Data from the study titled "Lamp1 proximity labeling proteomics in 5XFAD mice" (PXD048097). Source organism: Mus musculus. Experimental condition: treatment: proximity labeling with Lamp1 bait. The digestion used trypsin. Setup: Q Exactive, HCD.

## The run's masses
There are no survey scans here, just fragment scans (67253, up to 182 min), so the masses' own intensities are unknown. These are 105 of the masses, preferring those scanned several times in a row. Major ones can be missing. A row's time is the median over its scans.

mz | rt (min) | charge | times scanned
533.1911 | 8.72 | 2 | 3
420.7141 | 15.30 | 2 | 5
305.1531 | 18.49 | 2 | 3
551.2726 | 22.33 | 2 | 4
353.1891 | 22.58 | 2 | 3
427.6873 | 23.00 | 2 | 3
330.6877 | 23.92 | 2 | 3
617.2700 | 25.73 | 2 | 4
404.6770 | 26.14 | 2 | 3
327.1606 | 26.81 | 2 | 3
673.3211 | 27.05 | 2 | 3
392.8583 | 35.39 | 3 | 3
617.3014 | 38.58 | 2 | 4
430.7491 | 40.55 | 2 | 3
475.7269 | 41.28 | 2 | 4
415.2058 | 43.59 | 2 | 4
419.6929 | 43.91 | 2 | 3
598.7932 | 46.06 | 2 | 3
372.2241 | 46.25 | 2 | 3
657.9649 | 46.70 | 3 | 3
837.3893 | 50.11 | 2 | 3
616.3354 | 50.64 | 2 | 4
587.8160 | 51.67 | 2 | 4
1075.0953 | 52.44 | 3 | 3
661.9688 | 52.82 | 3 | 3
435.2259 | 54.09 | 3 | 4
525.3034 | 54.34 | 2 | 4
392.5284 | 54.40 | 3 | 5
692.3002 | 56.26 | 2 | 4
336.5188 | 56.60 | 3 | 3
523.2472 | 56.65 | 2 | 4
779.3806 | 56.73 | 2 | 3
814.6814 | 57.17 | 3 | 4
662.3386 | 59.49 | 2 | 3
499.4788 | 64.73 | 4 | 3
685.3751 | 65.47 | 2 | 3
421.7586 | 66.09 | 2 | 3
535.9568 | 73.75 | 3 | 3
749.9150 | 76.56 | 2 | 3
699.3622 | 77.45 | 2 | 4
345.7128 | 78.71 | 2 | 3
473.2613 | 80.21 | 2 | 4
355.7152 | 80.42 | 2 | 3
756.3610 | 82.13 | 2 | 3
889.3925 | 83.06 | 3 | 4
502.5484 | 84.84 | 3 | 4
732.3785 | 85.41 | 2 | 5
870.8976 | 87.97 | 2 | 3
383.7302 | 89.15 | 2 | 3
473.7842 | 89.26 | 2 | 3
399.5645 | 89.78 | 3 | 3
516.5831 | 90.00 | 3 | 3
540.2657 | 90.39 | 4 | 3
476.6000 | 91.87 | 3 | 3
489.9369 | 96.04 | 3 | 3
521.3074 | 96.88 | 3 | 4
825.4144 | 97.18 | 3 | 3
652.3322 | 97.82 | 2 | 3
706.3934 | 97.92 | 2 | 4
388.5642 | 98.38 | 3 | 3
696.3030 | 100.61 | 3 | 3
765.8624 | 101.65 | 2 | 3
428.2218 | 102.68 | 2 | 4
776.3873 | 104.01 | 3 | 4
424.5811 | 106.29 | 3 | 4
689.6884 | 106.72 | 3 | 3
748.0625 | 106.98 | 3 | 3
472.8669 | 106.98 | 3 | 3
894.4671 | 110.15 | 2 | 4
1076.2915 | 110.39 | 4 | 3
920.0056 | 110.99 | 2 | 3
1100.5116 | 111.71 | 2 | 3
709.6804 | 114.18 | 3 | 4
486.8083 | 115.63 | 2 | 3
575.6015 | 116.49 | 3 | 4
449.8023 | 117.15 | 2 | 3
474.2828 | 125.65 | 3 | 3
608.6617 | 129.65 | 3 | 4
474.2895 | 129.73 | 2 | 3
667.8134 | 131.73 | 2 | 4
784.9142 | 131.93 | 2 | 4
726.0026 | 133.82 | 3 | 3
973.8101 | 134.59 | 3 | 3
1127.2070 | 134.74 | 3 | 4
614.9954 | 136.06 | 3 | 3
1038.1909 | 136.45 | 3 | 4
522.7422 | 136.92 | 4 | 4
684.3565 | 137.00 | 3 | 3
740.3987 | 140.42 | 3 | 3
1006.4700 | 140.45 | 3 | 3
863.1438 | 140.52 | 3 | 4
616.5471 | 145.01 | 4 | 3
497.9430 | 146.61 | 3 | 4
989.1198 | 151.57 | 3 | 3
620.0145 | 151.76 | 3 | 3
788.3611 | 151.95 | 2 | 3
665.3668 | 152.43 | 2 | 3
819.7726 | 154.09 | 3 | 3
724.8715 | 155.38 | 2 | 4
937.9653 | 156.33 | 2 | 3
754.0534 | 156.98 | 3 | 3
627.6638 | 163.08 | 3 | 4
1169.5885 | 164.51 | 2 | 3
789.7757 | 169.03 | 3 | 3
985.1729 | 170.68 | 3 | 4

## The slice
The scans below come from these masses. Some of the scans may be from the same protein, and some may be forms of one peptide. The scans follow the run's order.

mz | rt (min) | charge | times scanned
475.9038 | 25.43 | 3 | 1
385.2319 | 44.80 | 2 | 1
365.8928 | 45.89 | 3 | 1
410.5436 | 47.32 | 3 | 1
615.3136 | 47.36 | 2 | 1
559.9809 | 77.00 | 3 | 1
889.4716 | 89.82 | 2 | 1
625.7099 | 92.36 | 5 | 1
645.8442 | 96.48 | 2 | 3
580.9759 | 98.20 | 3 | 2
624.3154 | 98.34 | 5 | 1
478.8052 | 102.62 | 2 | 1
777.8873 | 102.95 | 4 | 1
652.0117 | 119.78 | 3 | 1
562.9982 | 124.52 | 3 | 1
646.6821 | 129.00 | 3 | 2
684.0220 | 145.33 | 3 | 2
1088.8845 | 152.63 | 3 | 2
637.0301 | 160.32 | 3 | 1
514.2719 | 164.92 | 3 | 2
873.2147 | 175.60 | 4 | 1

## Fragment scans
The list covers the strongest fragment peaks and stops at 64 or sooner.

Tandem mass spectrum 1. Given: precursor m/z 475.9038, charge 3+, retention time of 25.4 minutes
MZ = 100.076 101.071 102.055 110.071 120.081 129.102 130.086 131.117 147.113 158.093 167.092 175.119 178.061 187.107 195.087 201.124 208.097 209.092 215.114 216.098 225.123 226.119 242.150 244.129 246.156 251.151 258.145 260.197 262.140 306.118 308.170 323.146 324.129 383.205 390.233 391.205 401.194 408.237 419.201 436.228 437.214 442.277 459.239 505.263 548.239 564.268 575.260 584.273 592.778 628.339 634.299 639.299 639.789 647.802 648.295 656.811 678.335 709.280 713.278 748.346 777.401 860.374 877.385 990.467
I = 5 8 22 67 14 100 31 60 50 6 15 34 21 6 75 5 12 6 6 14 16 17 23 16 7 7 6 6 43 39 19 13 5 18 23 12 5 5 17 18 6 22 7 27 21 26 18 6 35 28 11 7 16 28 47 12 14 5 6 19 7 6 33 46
Annotated peaks: 147.11 = y1 +K; 262.14 = y2 +D; 390.23 = y3 +K; 505.26 = y4 +D; 634.30 = y5 +E; 748.35 = y6 +N; 877.39 = y7 +E; 990.47 = y8 +L; 564.27 = y9++ +H; 592.78 = y10++ +G; 656.81 = y11++ +Q; 242.15 = b2 +LQ; 436.23 = b4 +GH; 129.10 = y1-H2O; 130.09 = y1-NH3; 244.13 = y2-H2O; 187.11 = y3-NH3++; 584.27 = y10-NH3++; 647.80 = y11-H2O++; 648.30 = y11-NH3++; 225.12 = b2-NH3; 419.20 = b4-NH3; 408.24 = a4; 167.09 = int(GH-CO); 195.09 = int(GH); 251.15 = int(HL); 308.17 = int(GHL); 323.15 = int(QGH); 437.21 = int(GHLE); 101.07 = Q immonium; 102.06 = E immonium; 110.07 = H immonium
Matches:
#1 LQGHLENEDKDK - 99%

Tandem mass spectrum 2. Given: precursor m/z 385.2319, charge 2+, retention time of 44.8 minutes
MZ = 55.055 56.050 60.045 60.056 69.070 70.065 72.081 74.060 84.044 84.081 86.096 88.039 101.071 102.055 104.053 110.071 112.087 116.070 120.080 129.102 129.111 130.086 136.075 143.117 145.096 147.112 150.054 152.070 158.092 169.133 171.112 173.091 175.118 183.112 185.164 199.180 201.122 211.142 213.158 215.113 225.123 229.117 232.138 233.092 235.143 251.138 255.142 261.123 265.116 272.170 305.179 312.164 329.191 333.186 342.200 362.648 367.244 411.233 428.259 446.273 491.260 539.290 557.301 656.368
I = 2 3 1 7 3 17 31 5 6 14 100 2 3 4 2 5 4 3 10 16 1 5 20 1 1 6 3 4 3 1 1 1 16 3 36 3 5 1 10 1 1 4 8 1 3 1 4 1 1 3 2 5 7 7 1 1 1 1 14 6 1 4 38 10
Annotated peaks: 175.12 = y1 +R; 272.17 = y2 +P; 329.19 = y3 +G; 428.26 = y4 +V; 557.30 = y5 +E; 656.37 = y6 +V; 213.16 = b2 +IV; 342.20 = b3 +E; 158.09 = y1-NH3; 255.14 = y2-NH3; 312.16 = y3-NH3; 411.23 = y4-NH3; 539.29 = y5-H2O; 185.16 = a2; 201.12 = int(VE-CO); 229.12 = int(VE); 70.07 = P immonium; 72.08 = V immonium; 84.04 = E-H2O immonium; 86.10 = L/I immonium; 102.06 = E immonium; 112.09 = R-NH3 immonium
Matches:
#1 IVEVGPR - 99%

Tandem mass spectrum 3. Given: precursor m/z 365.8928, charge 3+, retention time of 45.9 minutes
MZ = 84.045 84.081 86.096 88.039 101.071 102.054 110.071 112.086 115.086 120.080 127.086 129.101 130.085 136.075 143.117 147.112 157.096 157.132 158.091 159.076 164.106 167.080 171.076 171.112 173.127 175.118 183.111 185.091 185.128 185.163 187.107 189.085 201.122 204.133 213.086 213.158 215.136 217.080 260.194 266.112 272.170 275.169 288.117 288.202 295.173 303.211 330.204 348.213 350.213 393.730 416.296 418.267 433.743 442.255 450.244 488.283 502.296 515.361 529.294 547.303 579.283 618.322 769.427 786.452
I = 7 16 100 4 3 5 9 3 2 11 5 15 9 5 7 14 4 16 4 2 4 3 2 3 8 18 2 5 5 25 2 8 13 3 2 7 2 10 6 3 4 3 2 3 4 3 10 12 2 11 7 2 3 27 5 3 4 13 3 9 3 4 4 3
Annotated peaks: 175.12 = y1 +R; 272.17 = y2 +P; 350.21 = y6++; 786.45 = y7 +S; 393.73 = y7++; 442.26 = y8++ +P; 295.17 = y8+++; 213.16 = b2 +LV; 158.09 = y1-NH3; 769.43 = y7-NH3; 433.74 = y8-NH3++; 185.16 = a2; 157.10 = int(PS-CO); 159.08 = int(SA); 167.08 = int(PS-H2O); 173.13 = int(TV-CO); 183.11 = int(TV-H2O); 185.09 = int(PS); 201.12 = int(TV); 86.10 = L/I immonium; 112.09 = R-NH3 immonium
Matches:
#1 LVPSATVRPR - 98%

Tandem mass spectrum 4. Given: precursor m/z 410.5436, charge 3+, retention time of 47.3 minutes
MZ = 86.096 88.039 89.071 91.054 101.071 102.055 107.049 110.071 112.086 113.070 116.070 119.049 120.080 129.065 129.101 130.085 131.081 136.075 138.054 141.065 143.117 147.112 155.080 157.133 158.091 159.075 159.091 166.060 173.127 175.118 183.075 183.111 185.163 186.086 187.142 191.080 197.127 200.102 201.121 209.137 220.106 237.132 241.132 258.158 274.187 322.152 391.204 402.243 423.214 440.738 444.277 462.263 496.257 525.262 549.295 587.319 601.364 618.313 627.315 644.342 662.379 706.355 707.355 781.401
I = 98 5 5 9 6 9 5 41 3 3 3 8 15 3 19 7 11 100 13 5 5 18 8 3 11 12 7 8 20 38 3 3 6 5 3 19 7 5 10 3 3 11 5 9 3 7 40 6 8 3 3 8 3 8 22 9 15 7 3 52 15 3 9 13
Annotated peaks: 175.12 = y1 +R; 274.19 = y2 +V; 402.24 = y3 +Q; 587.32 = y5 +GQ; 644.34 = y6 +G; 781.40 = y7 +H; 391.20 = y7++; 440.74 = y8++ +V; 322.15 = b5++; 158.09 = y1-NH3; 627.32 = y6-NH3; 525.26 = y9-NH3++; 186.09 = int(GQ); 209.14 = int(VH-CO); 237.13 = int(VH); 423.21 = int(WVH); 101.07 = Q immonium; 110.07 = H immonium; 112.09 = R-NH3 immonium; 136.08 = Y immonium; 159.09 = W immonium
Matches:
#1 YWVHGGQQVR - 99%

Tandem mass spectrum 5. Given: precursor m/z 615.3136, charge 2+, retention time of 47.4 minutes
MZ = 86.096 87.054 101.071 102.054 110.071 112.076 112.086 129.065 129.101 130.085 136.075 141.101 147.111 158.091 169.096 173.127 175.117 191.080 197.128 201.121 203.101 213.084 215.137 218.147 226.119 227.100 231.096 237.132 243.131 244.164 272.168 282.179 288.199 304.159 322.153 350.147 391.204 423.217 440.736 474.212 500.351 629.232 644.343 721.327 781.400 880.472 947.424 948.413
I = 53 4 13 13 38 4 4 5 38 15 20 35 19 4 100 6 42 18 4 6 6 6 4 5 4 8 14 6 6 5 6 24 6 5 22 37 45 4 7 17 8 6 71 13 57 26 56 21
Same neutral mass as scan 4, at another charge and at about the same time. Recurring here: scan 4's b5++, y1, y6, y7, y7++ and y8++.
Annotated peaks: 175.12 = y1 +R; 644.34 = y6; 781.40 = y7 +H; 391.20 = y7++; 880.47 = y8 +V; 440.74 = y8++; 350.15 = b2 +YW; 322.15 = b5++ +VHG; 158.09 = y1-NH3; 101.07 = Q immonium; 110.07 = H immonium; 112.09 = R-NH3 immonium; 136.08 = Y immonium
Matches:
#1 YWVHGGQQVR - 98%

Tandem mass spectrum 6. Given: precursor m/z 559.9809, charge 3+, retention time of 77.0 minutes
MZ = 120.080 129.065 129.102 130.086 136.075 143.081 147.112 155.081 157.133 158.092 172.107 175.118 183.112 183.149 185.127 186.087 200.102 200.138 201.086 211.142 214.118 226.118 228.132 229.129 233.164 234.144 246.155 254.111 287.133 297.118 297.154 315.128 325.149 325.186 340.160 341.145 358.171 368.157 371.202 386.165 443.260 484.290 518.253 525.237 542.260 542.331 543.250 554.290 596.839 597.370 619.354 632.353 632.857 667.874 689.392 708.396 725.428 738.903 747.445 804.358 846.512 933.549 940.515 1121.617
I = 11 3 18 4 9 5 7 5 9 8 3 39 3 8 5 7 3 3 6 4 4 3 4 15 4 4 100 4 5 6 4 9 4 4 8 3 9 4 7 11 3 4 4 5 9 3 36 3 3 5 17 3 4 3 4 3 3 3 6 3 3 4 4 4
Annotated peaks: 147.11 = y1 +K; 234.14 = y2 +S; 371.20 = y3 +H; 484.29 = y4 +I; 597.37 = y5 +L; 725.43 = y6 +Q; 940.52 = y8 +SQ; 185.13 = b2 +LA; 129.10 = y1-H2O; 130.09 = y1-NH3; 708.40 = y6-NH3; 157.13 = a2
Matches:
#1 LAPLNTQSQQLIHSK - 90%
Likely interfering peptide: QAAAAAASTSVKPIFSR, charge 3, m/z 559.31; its peaks: 175.12 = y1; 200.10 = b2; 619.35 = y5; 747.45 = y6; 846.51 = y7; 933.55 = y8

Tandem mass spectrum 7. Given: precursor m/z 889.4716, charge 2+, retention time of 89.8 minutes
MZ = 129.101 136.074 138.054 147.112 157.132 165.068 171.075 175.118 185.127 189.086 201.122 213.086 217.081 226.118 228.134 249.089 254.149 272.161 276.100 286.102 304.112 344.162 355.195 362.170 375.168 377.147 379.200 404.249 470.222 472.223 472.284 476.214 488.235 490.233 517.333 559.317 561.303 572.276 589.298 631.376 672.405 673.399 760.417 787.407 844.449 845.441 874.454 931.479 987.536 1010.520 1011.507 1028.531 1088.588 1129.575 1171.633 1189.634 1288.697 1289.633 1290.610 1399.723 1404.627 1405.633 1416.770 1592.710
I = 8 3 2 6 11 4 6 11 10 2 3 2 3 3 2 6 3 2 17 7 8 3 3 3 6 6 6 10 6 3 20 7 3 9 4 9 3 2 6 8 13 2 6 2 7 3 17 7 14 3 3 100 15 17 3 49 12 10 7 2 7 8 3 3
Annotated peaks: 147.11 = y1 +K; 404.25 = y4 +GTV; 517.33 = y5 +L; 631.38 = y6 +N; 760.42 = y7 +E; 874.45 = y8 +N; 987.54 = y9 +L; 1088.59 = y10 +T; 1189.63 = y11 +T; 1288.70 = y12 +V; 1416.77 = y13 +Q; 362.17 = b3 +LTM[Oxidation]; 490.23 = b4 +Q; 589.30 = b5 +V; 129.10 = y1-H2O; 1171.63 = y11-H2O; 1399.72 = y13-NH3; 344.16 = b3-H2O; 472.22 = b4-H2O; 572.28 = b5-NH3; 561.30 = a5; 375.17 = int(M[Oxidation]QV); 377.15 = int(TM[Oxidation]Q); 476.21 = int(TM[Oxidation]QV)
Matches:
#1 LTM[Oxidation]QVTTLNENLGTVK - 99%
Likely interfering peptide: ALSTDC[Carbamidomethyl]TPSGDLSPLSR, charge 2, m/z 888.92; its peaks: 175.12 = y1; 185.13 = b2; 272.16 = b3; 472.28 = y4; 488.24 = b5; 559.32 = y5; 672.41 = y6; 844.45 = y8; 931.48 = y9; 1028.53 = y10; 1129.58 = y11; 1404.63 = y13; 1592.71 = y15

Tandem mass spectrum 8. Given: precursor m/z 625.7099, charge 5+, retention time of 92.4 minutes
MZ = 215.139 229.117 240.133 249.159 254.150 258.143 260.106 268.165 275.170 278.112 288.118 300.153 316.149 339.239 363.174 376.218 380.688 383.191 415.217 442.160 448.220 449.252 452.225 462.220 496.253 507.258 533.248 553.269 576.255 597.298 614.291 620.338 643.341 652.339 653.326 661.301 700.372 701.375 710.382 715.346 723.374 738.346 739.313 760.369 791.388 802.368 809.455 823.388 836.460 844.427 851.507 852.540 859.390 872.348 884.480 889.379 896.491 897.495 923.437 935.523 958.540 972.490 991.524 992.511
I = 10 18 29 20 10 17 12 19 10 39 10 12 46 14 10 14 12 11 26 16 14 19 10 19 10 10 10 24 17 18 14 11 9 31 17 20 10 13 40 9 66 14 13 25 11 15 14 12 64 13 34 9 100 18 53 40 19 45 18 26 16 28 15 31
Annotated peaks: 275.17 = y2 +QK; 376.22 = y3 +T; 889.38 = y8; 661.30 = b6; 760.37 = b7 +V; 380.69 = b7++; 923.44 = b8 +Y; 462.22 = b8++; 258.14 = y2-NH3; 872.35 = y8-NH3; 254.15 = b3-H2O
Matches:
#1 ALSDHHVYLEGTLLKPNM[Oxidation]VTPGHAC[Trioxidation]TQK - 35%

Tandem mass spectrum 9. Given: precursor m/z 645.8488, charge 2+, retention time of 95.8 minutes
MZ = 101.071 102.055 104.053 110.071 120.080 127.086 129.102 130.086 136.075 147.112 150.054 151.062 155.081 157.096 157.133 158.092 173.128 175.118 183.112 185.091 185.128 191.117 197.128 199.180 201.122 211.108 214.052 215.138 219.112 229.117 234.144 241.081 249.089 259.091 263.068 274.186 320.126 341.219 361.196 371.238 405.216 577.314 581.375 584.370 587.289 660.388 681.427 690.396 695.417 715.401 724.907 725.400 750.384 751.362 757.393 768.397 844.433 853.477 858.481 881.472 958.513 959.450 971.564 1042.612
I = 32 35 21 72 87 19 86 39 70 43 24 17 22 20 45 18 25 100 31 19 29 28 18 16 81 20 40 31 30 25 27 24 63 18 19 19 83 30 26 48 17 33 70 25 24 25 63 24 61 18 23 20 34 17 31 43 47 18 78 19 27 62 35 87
Annotated peaks: 175.12 = y1 +R; 274.19 = y2 +V; 371.24 = y3 +P; 581.38 = y5 +PI; 695.42 = y6 +N; 858.48 = y7 +Y; 971.56 = y8 +L; 249.09 = b2 +TM[Oxidation]; 320.13 = b3 +A; 158.09 = y1-NH3; 185.09 = b2-CH4SO; 104.05 = M immonium; 136.08 = Y immonium
Matches:
#1 TM[Oxidation]ALYNPIPVR - 99%

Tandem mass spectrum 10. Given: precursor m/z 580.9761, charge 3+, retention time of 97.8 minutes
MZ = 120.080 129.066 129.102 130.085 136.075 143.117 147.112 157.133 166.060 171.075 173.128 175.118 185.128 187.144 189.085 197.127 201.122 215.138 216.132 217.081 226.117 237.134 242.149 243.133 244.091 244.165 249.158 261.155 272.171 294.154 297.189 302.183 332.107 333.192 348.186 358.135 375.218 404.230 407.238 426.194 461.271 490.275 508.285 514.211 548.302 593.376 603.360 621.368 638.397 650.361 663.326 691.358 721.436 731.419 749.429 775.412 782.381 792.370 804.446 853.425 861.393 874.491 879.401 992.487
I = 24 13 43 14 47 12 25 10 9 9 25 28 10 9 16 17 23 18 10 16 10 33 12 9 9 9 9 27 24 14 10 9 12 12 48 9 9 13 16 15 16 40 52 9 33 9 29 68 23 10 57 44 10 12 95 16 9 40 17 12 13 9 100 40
Annotated peaks: 147.11 = y1 +K; 261.16 = y2 +N; 348.19 = y3 +S; 461.27 = y4 +L; 548.30 = y5 +S; 663.33 = y6 +D; 792.37 = y7 +E; 879.40 = y8 +S; 992.49 = y9 +I; 237.13 = b2 +VH; 294.15 = b3 +G; 407.24 = b4 +L; 508.29 = b5 +T; 621.37 = b6 +L; 749.43 = b7 +Q; 375.22 = b7++; 129.10 = y1-H2O; 130.09 = y1-NH3; 861.39 = y8-H2O; 490.28 = b5-H2O; 603.36 = b6-H2O; 302.18 = b6-H2O++; 731.42 = b7-H2O; 593.38 = a6; 721.44 = a7; 173.13 = int(IS-CO); 187.14 = int(LT-CO); 189.09 = int(SE-CO); 197.13 = int(LT-H2O); 201.12 = int(IS); 215.14 = int(LT); 217.08 = int(SE); 242.15 = int(LQ); 332.11 = int(SED)
Matches:
#1 VHGLTLQISEDSLSNK - 99%

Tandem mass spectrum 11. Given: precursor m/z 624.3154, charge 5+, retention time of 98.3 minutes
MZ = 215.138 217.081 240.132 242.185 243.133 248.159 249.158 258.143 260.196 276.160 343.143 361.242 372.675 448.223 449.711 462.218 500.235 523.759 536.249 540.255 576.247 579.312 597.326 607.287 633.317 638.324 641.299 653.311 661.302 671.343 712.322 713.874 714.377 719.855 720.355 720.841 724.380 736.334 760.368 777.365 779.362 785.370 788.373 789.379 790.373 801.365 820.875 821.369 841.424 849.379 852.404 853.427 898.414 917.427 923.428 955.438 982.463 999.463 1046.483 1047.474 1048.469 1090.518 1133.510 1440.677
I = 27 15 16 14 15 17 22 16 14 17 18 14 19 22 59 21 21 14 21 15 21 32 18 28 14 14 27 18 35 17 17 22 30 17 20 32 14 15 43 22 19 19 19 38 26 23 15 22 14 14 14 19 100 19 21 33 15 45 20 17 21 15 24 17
Annotated peaks: 536.25 = y4; 607.29 = y5 +A; 372.68 = y6++ +H; 801.37 = y7 +G; 898.41 = y8 +P; 449.71 = y8++; 999.46 = y9 +T; 500.24 = y9++; 1440.68 = y13; 720.84 = y13++; 841.42 = y15++ +LK; 661.30 = b6; 760.37 = b7 +V; 923.43 = b8 +Y; 462.22 = b8++; 258.14 = y2-NH3; 712.32 = y13-NH3++; 653.31 = b12-H2O++; 343.14 = int(PNM)
Matches:
#1 ALSDHHVYLEGTLLKPNMVTPGHAC[Carbamidomethyl]TQK - 90%

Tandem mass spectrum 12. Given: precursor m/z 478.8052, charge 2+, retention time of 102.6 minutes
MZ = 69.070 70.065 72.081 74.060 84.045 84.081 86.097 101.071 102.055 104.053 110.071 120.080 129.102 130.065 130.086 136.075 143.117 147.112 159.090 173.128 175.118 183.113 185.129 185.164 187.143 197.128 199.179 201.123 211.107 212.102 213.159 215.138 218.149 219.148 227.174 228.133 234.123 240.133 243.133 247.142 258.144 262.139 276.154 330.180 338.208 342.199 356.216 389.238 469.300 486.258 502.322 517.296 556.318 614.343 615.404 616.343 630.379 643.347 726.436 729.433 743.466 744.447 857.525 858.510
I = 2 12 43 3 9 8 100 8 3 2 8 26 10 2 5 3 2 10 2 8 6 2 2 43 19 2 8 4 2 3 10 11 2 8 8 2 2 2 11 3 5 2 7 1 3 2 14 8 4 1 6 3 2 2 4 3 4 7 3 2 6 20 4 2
Annotated peaks: 147.11 = y1 +K; 276.15 = y2 +E; 389.24 = y3 +I; 502.32 = y4 +L; 615.40 = y5 +I; 744.45 = y6 +E; 857.53 = y7 +I; 213.16 = b2 +VI; 342.20 = b3 +E; 129.10 = y1-H2O; 130.09 = y1-NH3; 258.14 = y2-H2O; 726.44 = y6-H2O; 185.16 = a2; 199.18 = int(IL-CO); 215.14 = int(IE-CO); 227.17 = int(IL); 243.13 = int(IE); 338.21 = int(IEI-H2O); 356.22 = int(IEI); 469.30 = int(IEIL); 72.08 = V immonium; 84.05 = E-H2O immonium; 84.08 = K-NH3 immonium; 86.10 = L/I immonium; 102.06 = E immonium
Matches:
#1 VIEILIEK - 95%
#2 VLELLLEK - 5%
These differ only by I and L, which have the same mass.

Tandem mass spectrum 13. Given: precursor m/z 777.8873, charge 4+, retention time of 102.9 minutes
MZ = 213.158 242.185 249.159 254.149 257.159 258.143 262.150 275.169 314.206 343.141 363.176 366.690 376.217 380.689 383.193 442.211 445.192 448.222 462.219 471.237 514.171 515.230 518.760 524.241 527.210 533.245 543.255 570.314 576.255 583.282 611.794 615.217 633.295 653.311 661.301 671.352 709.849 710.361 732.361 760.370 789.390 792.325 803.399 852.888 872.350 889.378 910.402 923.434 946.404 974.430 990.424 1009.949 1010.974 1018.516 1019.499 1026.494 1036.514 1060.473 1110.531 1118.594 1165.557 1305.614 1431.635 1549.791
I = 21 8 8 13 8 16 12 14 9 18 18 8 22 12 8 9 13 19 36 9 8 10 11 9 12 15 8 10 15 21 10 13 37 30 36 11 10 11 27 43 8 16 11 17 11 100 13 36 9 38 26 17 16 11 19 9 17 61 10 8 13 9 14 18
Compared with scan 11, this peptide measures about 9.02 Da lighter. Shared peaks include that scan's b6, b7, b8 and b8++. Moved by the same mass, divided by the ion's charge: that scan's y8 to 889.38, y8++ to 445.19, y9 to 990.42, y13 to 1431.64.
Annotated peaks: 275.17 = y2 +QK; 376.22 = y3 +T; 527.21 = y4 +C[Trioxidation]; 792.33 = y7 +GHA; 889.38 = y8 +P; 445.19 = y8++; 990.42 = y9 +T; 1431.64 = y13; 524.24 = b5; 661.30 = b6 +H; 760.37 = b7 +V; 380.69 = b7++; 923.43 = b8 +Y; 462.22 = b8++; 1036.51 = b9 +L; 518.76 = b9++; 1165.56 = b10 +E; 583.28 = b10++; 611.79 = b11++ +G; 1549.79 = b14 +TLL; 257.16 = y2-H2O; 258.14 = y2-NH3; 872.35 = y8-NH3; 254.15 = b3-H2O; 1305.61 = b12-H2O; 653.31 = b12-H2O++; 709.85 = b13-H2O++; 242.19 = int(LK); 343.14 = int(PNM); 363.18 = int(PGHA); 442.21 = int(PNMV); 471.24 = int(KPNM); 514.17 = int(PGHAC[Trioxidation]); 543.26 = int(PNMVT); 615.22 = int(PGHAC[Trioxidation]T)
Matches:
#1 ALSDHHVYLEGTLLKPNMVTPGHAC[Trioxidation]TQK - 90%

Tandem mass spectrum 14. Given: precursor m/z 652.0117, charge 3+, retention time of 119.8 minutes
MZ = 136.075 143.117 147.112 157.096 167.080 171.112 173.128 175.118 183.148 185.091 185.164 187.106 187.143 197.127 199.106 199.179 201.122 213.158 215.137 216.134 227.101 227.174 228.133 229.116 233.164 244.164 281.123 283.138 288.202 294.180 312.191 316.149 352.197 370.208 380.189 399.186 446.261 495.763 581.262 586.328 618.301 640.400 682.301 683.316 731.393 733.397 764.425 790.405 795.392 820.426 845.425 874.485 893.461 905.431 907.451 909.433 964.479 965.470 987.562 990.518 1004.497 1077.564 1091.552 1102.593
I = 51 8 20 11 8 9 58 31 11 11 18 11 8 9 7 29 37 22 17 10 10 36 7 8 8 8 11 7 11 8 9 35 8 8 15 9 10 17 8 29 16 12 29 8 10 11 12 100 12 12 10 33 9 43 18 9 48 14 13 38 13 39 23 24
Annotated peaks: 147.11 = y1 +K; 581.26 = y5; 682.30 = y6 +T; 795.39 = y7 +L; 909.43 = y8 +N; 216.13 = b2 +SK; 157.10 = b3++ +P; 640.40 = b6 +LTL; 201.12 = y2-NH3; 731.39 = y7-CH4SO; 199.11 = b2-NH3; 312.19 = b6-NH3++; 136.08 = Y immonium
Matches:
#1 SKPLTLLEYNLTM[Oxidation]DTAK - 99%

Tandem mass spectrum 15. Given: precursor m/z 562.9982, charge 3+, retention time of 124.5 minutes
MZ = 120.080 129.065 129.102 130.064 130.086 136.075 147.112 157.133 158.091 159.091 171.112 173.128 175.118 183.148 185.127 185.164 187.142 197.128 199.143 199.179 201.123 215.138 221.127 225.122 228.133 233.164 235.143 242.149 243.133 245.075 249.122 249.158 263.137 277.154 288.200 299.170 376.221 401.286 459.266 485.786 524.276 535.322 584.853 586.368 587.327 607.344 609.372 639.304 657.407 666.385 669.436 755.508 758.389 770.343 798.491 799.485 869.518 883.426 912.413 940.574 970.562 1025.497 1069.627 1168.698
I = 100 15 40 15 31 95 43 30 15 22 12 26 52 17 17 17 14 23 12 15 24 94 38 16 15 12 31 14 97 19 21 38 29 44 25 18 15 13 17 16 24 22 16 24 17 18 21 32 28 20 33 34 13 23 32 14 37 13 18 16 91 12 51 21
Annotated peaks: 147.11 = y1 +K; 669.44 = y6; 869.52 = y8 +AE; 970.56 = y9 +T; 485.79 = y9++; 1069.63 = y10 +V; 535.32 = y10++; 1168.70 = y11 +V; 584.85 = y11++; 666.39 = y12++ +Y; 243.13 = b2 +LE; 129.10 = y1-H2O; 130.09 = y1-NH3; 225.12 = b2-H2O; 215.14 = a2; 376.22 = int(IYV); 136.08 = Y immonium
Matches:
#1 LEIYVVTAEGLRPVK - 99%

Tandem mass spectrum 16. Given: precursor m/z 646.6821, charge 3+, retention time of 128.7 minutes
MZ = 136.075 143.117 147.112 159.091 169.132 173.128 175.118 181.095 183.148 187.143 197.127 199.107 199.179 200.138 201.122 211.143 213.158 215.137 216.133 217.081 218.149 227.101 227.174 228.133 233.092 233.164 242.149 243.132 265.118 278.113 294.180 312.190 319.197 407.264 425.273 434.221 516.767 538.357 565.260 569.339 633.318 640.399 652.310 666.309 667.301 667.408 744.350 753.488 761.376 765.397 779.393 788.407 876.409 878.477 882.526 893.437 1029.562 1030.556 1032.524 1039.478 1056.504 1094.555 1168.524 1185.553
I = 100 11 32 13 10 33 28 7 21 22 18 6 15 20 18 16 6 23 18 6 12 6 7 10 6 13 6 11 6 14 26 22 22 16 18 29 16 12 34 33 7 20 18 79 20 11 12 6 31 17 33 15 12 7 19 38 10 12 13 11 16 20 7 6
Against scan 14, the neutral mass is about 15.99 Da lighter. The peaks in common include that scan's b2, b6 and y1. Moved by the same mass: that scan's y5 to 565.26, y6 to 666.31, y7 to 779.39, y8 to 893.44.
Annotated peaks: 147.11 = y1 +K; 218.15 = y2 +A; 319.20 = y3 +T; 434.22 = y4 +D; 565.26 = y5 +M; 666.31 = y6 +T; 779.39 = y7 +L; 893.44 = y8 +N; 1056.50 = y9 +Y; 216.13 = b2 +SK; 640.40 = b6; 753.49 = b7 +L; 882.53 = b8 +E; 200.14 = y2-H2O; 201.12 = y2-NH3; 761.38 = y7-H2O; 876.41 = y8-NH3; 1039.48 = y9-NH3; 1168.52 = y10-NH3; 199.11 = b2-NH3; 312.19 = b6-NH3++; 183.15 = int(PL-CO); 187.14 = int(LT-CO); 197.13 = int(LT-H2O); 199.18 = int(LL-CO); 211.14 = int(PL); 215.14 = int(LT); 217.08 = int(DT); 227.17 = int(LL); 228.13 = int(NL); 243.13 = int(LE); 278.11 = int(YN); 425.27 = int(PLTL); 538.36 = int(PLTLL); 136.08 = Y immonium
Matches:
#1 SKPLTLLEYNLTMDTAK - 99%

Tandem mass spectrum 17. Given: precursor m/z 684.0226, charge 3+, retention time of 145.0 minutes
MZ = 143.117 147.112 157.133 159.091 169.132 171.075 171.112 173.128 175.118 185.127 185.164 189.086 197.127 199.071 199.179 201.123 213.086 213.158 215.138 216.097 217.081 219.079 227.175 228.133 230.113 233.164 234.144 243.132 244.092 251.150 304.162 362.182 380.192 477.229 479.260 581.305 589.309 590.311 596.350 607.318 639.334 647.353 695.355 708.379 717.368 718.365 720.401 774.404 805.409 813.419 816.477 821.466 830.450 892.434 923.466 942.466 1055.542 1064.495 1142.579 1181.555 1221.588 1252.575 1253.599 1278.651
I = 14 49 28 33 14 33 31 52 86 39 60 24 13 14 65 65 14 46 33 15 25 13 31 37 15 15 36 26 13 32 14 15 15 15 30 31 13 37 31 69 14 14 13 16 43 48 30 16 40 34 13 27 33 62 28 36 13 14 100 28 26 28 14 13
Annotated peaks: 147.11 = y1 +K; 234.14 = y2 +S; 477.23 = y4 +NE; 590.31 = y5 +L; 718.37 = y6 +Q; 805.41 = y7 +S; 892.43 = y8 +S; 1221.59 = y11 +SEL; 213.16 = b2 +VL; 230.11 = y4-H2O++; 695.36 = y13-H2O++; 185.16 = a2
Matches:
#1 VLSLETSVSELSSQLNESK - 99%

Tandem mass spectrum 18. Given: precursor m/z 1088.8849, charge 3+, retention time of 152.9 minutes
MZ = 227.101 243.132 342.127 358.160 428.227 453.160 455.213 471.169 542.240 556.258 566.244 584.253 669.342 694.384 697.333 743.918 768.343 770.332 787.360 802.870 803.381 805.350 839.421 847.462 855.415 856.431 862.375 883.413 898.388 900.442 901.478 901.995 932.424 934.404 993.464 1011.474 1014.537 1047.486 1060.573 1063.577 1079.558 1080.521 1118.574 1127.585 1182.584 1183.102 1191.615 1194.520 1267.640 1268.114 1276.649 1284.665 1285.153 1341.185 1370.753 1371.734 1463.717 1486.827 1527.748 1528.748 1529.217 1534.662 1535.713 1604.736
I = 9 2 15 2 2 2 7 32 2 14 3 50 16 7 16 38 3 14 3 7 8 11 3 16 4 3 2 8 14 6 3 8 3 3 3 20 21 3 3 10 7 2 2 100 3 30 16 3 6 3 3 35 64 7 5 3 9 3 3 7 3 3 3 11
Annotated peaks: 1063.58 = y9; 694.38 = y12++ +PAR; 1486.83 = y13 +V; 743.92 = y13++; 901.48 = y16++ +SLD; 1014.54 = y18++ +PE; 1127.59 = y20++ +PE; 1191.62 = y21++ +Q; 1284.67 = y22++ +W; 1341.19 = y23++ +I; 1527.75 = y26++ +EDE; 455.21 = b4; 584.25 = b5 +E; 697.33 = b6 +I; 883.41 = b7 +W; 1011.47 = b8 +Q; 1118.57 = y20-H2O++; 1183.10 = y21-NH3++; 566.24 = b5-H2O; 993.46 = b8-H2O; 556.26 = a5; 669.34 = a6; 855.42 = a7; 227.10 = int(PE); 243.13 = int(EI); 342.13 = int(PED); 358.16 = int(DEI); 428.23 = int(IWQ); 471.17 = int(PEDE); 542.24 = int(PESLD); 770.33 = int(PEDEIW)
Matches:
#1 IPEDEIWQPEPESLDVPARPITSTFLER - 90%

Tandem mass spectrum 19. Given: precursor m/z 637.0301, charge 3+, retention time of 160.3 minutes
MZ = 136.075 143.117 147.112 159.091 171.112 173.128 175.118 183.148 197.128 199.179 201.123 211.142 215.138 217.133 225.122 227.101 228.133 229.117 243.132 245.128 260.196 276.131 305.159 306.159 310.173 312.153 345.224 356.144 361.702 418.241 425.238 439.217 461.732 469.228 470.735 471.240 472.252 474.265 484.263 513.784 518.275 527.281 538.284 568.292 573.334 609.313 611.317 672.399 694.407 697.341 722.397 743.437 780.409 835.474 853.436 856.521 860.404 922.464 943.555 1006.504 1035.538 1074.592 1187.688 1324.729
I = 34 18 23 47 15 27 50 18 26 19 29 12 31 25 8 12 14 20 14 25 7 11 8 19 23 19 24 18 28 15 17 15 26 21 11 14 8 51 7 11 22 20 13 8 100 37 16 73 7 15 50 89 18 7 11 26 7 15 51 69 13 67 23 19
Annotated peaks: 175.12 = y1 +R; 345.22 = y3 +AV; 474.27 = y4 +E; 573.33 = y5 +V; 672.40 = y6 +V; 743.44 = y7 +A; 856.52 = y8 +L; 943.56 = y9 +S; 1074.59 = y10 +M; 1187.69 = y11 +L; 1324.73 = y12 +H; 211.14 = b2 +IP; 722.40 = b6; 361.70 = b6++; 835.47 = b7 +L; 418.24 = b7++; 527.28 = b9++ +MS; 1035.54 = b9-H2O; 518.28 = b9-H2O++; 183.15 = a2; 143.12 = int(AV-CO); 171.11 = int(AV); 173.13 = int(SL-CO); 201.12 = int(SL); 217.13 = int(PF-CO); 228.13 = int(VQ); 229.12 = int(VE); 245.13 = int(PF); 472.25 = int(PFVQ); 609.31 = int(PFVQH)
Matches:
#1 IPFVQHLMSLAVVEAVR - 99%
Likely interfering peptide: EISLWFQPEELVEYK, charge 3, m/z 637.32; its peaks: 147.11 = y1; 243.13 = b2; 310.17 = y2; 439.22 = y3; 538.28 = y4; 780.41 = y6; 1006.50 = y8

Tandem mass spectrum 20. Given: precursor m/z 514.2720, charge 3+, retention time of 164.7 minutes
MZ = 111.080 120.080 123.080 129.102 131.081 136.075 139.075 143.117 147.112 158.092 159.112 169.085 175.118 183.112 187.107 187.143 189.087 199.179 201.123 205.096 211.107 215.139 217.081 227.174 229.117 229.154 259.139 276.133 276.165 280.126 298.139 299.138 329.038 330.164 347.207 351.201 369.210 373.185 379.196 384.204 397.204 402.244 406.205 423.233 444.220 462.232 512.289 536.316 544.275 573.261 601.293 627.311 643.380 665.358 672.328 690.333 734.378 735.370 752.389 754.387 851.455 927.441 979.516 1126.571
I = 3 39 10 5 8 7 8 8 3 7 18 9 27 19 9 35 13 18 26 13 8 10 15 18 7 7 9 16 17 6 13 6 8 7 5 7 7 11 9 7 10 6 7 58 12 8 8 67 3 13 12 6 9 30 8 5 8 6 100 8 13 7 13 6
Annotated peaks: 175.12 = y1 +R; 276.17 = y2 +T; 423.23 = y3 +F; 536.32 = y4 +L; 665.36 = y5 +E; 752.39 = y6 +S; 851.46 = y7 +V; 979.52 = y9 +GA; 229.12 = b2 +EV; 158.09 = y1-NH3; 259.14 = y2-NH3; 406.21 = y3-NH3; 734.38 = y6-H2O; 735.37 = y6-NH3; 211.11 = b2-H2O; 298.14 = b3-H2O; 397.20 = b4-H2O; 544.28 = b5-H2O; 601.29 = b6-H2O; 672.33 = b7-H2O; 201.12 = a2; 159.11 = int(VS-CO); 187.11 = int(VS); 189.09 = int(SE-CO); 205.10 = int(FG); 217.08 = int(SE); 276.13 = int(FGA); 330.16 = int(SEL); 120.08 = F immonium
Matches:
#1 EVSVFGAVSELFTR - 99%

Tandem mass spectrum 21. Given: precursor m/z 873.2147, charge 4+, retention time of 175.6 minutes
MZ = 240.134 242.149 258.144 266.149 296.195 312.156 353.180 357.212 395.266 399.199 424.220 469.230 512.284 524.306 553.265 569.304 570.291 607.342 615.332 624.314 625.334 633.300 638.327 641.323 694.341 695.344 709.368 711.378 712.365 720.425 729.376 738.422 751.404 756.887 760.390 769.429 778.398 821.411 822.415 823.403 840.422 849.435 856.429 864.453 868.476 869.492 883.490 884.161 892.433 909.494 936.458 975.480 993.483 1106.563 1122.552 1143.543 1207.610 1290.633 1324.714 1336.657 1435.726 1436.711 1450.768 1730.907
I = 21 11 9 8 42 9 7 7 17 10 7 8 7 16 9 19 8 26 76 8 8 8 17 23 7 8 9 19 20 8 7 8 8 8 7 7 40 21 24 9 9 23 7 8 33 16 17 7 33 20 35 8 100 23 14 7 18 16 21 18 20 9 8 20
Annotated peaks: 615.33 = y5; 778.40 = y6 +Y; 849.44 = y7 +A; 936.46 = y8 +S; 993.48 = y9 +G; 1106.56 = y10 +L; 1207.61 = y11 +T; 1336.66 = y12 +E; 1435.73 = y13 +V; 1730.91 = y16 +PVV; 821.41 = b7; 892.43 = b8 +A; 1290.63 = b12; 258.14 = y2-H2O; 760.39 = y6-H2O; 975.48 = y9-H2O; 709.37 = y13-H2O++; 242.15 = int(LQ); 266.15 = int(APP); 296.20 = int(VPV); 357.21 = int(GSLV); 395.27 = int(VPVV); 399.20 = int(PPGF); 469.23 = int(PELE); 512.28 = int(PPGFL); 524.31 = int(PVVVE); 569.30 = int(PPGFLG)
Matches:
#1 YSTEVLQAPPGFLGSLVPVVVETLGSAYPELEK - 90%

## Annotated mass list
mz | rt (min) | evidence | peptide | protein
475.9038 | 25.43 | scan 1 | LQGHLENEDKDK | Hlcs
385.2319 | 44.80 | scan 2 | IVEVGPR | Hmgcl (or a close relative)
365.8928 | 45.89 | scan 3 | LVPSATVRPR | Aars2
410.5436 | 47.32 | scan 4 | YWVHGGQQVR | Hlcs
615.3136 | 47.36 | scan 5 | YWVHGGQQVR | Hlcs
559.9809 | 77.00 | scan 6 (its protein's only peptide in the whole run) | LAPLNTQSQQLIHSK | Trappc10 (rests on one peptide)
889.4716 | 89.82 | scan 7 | LTM[Oxidation]QVTTLNENLGTVK | Eea1
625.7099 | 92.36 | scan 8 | ALSDHHVYLEGTLLKPNM[Oxidation]VTPGHAC[Trioxidation]TQK (only a guess) | Aldoa, if the peptide is right
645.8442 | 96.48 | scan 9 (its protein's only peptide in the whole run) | TM[Oxidation]ALYNPIPVR | Cacna1e (or a close relative) (rests on one peptide)
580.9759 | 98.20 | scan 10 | VHGLTLQISEDSLSNK | Mthfd1l
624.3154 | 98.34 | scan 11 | ALSDHHVYLEGTLLKPNMVTPGHAC[Carbamidomethyl]TQK | Aldoa
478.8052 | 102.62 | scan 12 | VIEILIEK | Wdr7 (or a close relative)
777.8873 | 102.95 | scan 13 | ALSDHHVYLEGTLLKPNMVTPGHAC[Trioxidation]TQK | Aldoa
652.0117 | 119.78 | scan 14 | SKPLTLLEYNLTM[Oxidation]DTAK | Wdr7
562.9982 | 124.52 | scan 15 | LEIYVVTAEGLRPVK | Ddb1
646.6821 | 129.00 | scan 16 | SKPLTLLEYNLTMDTAK | Wdr7
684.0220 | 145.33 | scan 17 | VLSLETSVSELSSQLNESK | Eea1
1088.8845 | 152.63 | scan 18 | IPEDEIWQPEPESLDVPARPITSTFLER | Maob
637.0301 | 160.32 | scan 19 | IPFVQHLMSLAVVEAVR | Hlcs
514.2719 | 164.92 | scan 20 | EVSVFGAVSELFTR | Hmgcl
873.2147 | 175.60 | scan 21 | YSTEVLQAPPGFLGSLVPVVVETLGSAYPELEK | Aars2

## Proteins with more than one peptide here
- Scans 1, 4, 5 and 19: 3 peptides of Biotin--protein ligase (Hlcs, Q920N2). These scans cover residues 299-310, 534-550 and 662-671 of its 722 residues.
- Scans 2 and 20: 2 peptides of Hydroxymethylglutaryl-CoA lyase, mitochondrial (Hmgcl, P38060). These scans cover residues 35-41 and 123-136 of its 325 residues. 1 of the peptides could also come from a close relative.
- Scans 3 and 21: 2 peptides of Alanine--tRNA ligase, mitochondrial (Aars2, Q14CH7). These scans cover residues 53-62 and 355-387 of its 980 residues.
- Scans 7 and 17: 2 peptides of Early endosome antigen 1 (Eea1, Q8BL66). These scans cover residues 616-634 and 1239-1254 of its 1411 residues.
- Scans 12, 14 and 16: 2 peptides of WD repeat-containing protein 7 (Wdr7, Q920I9). These scans cover residues 785-801 and 1308-1315 of its 1489 residues. 1 of the peptides could also come from a close relative.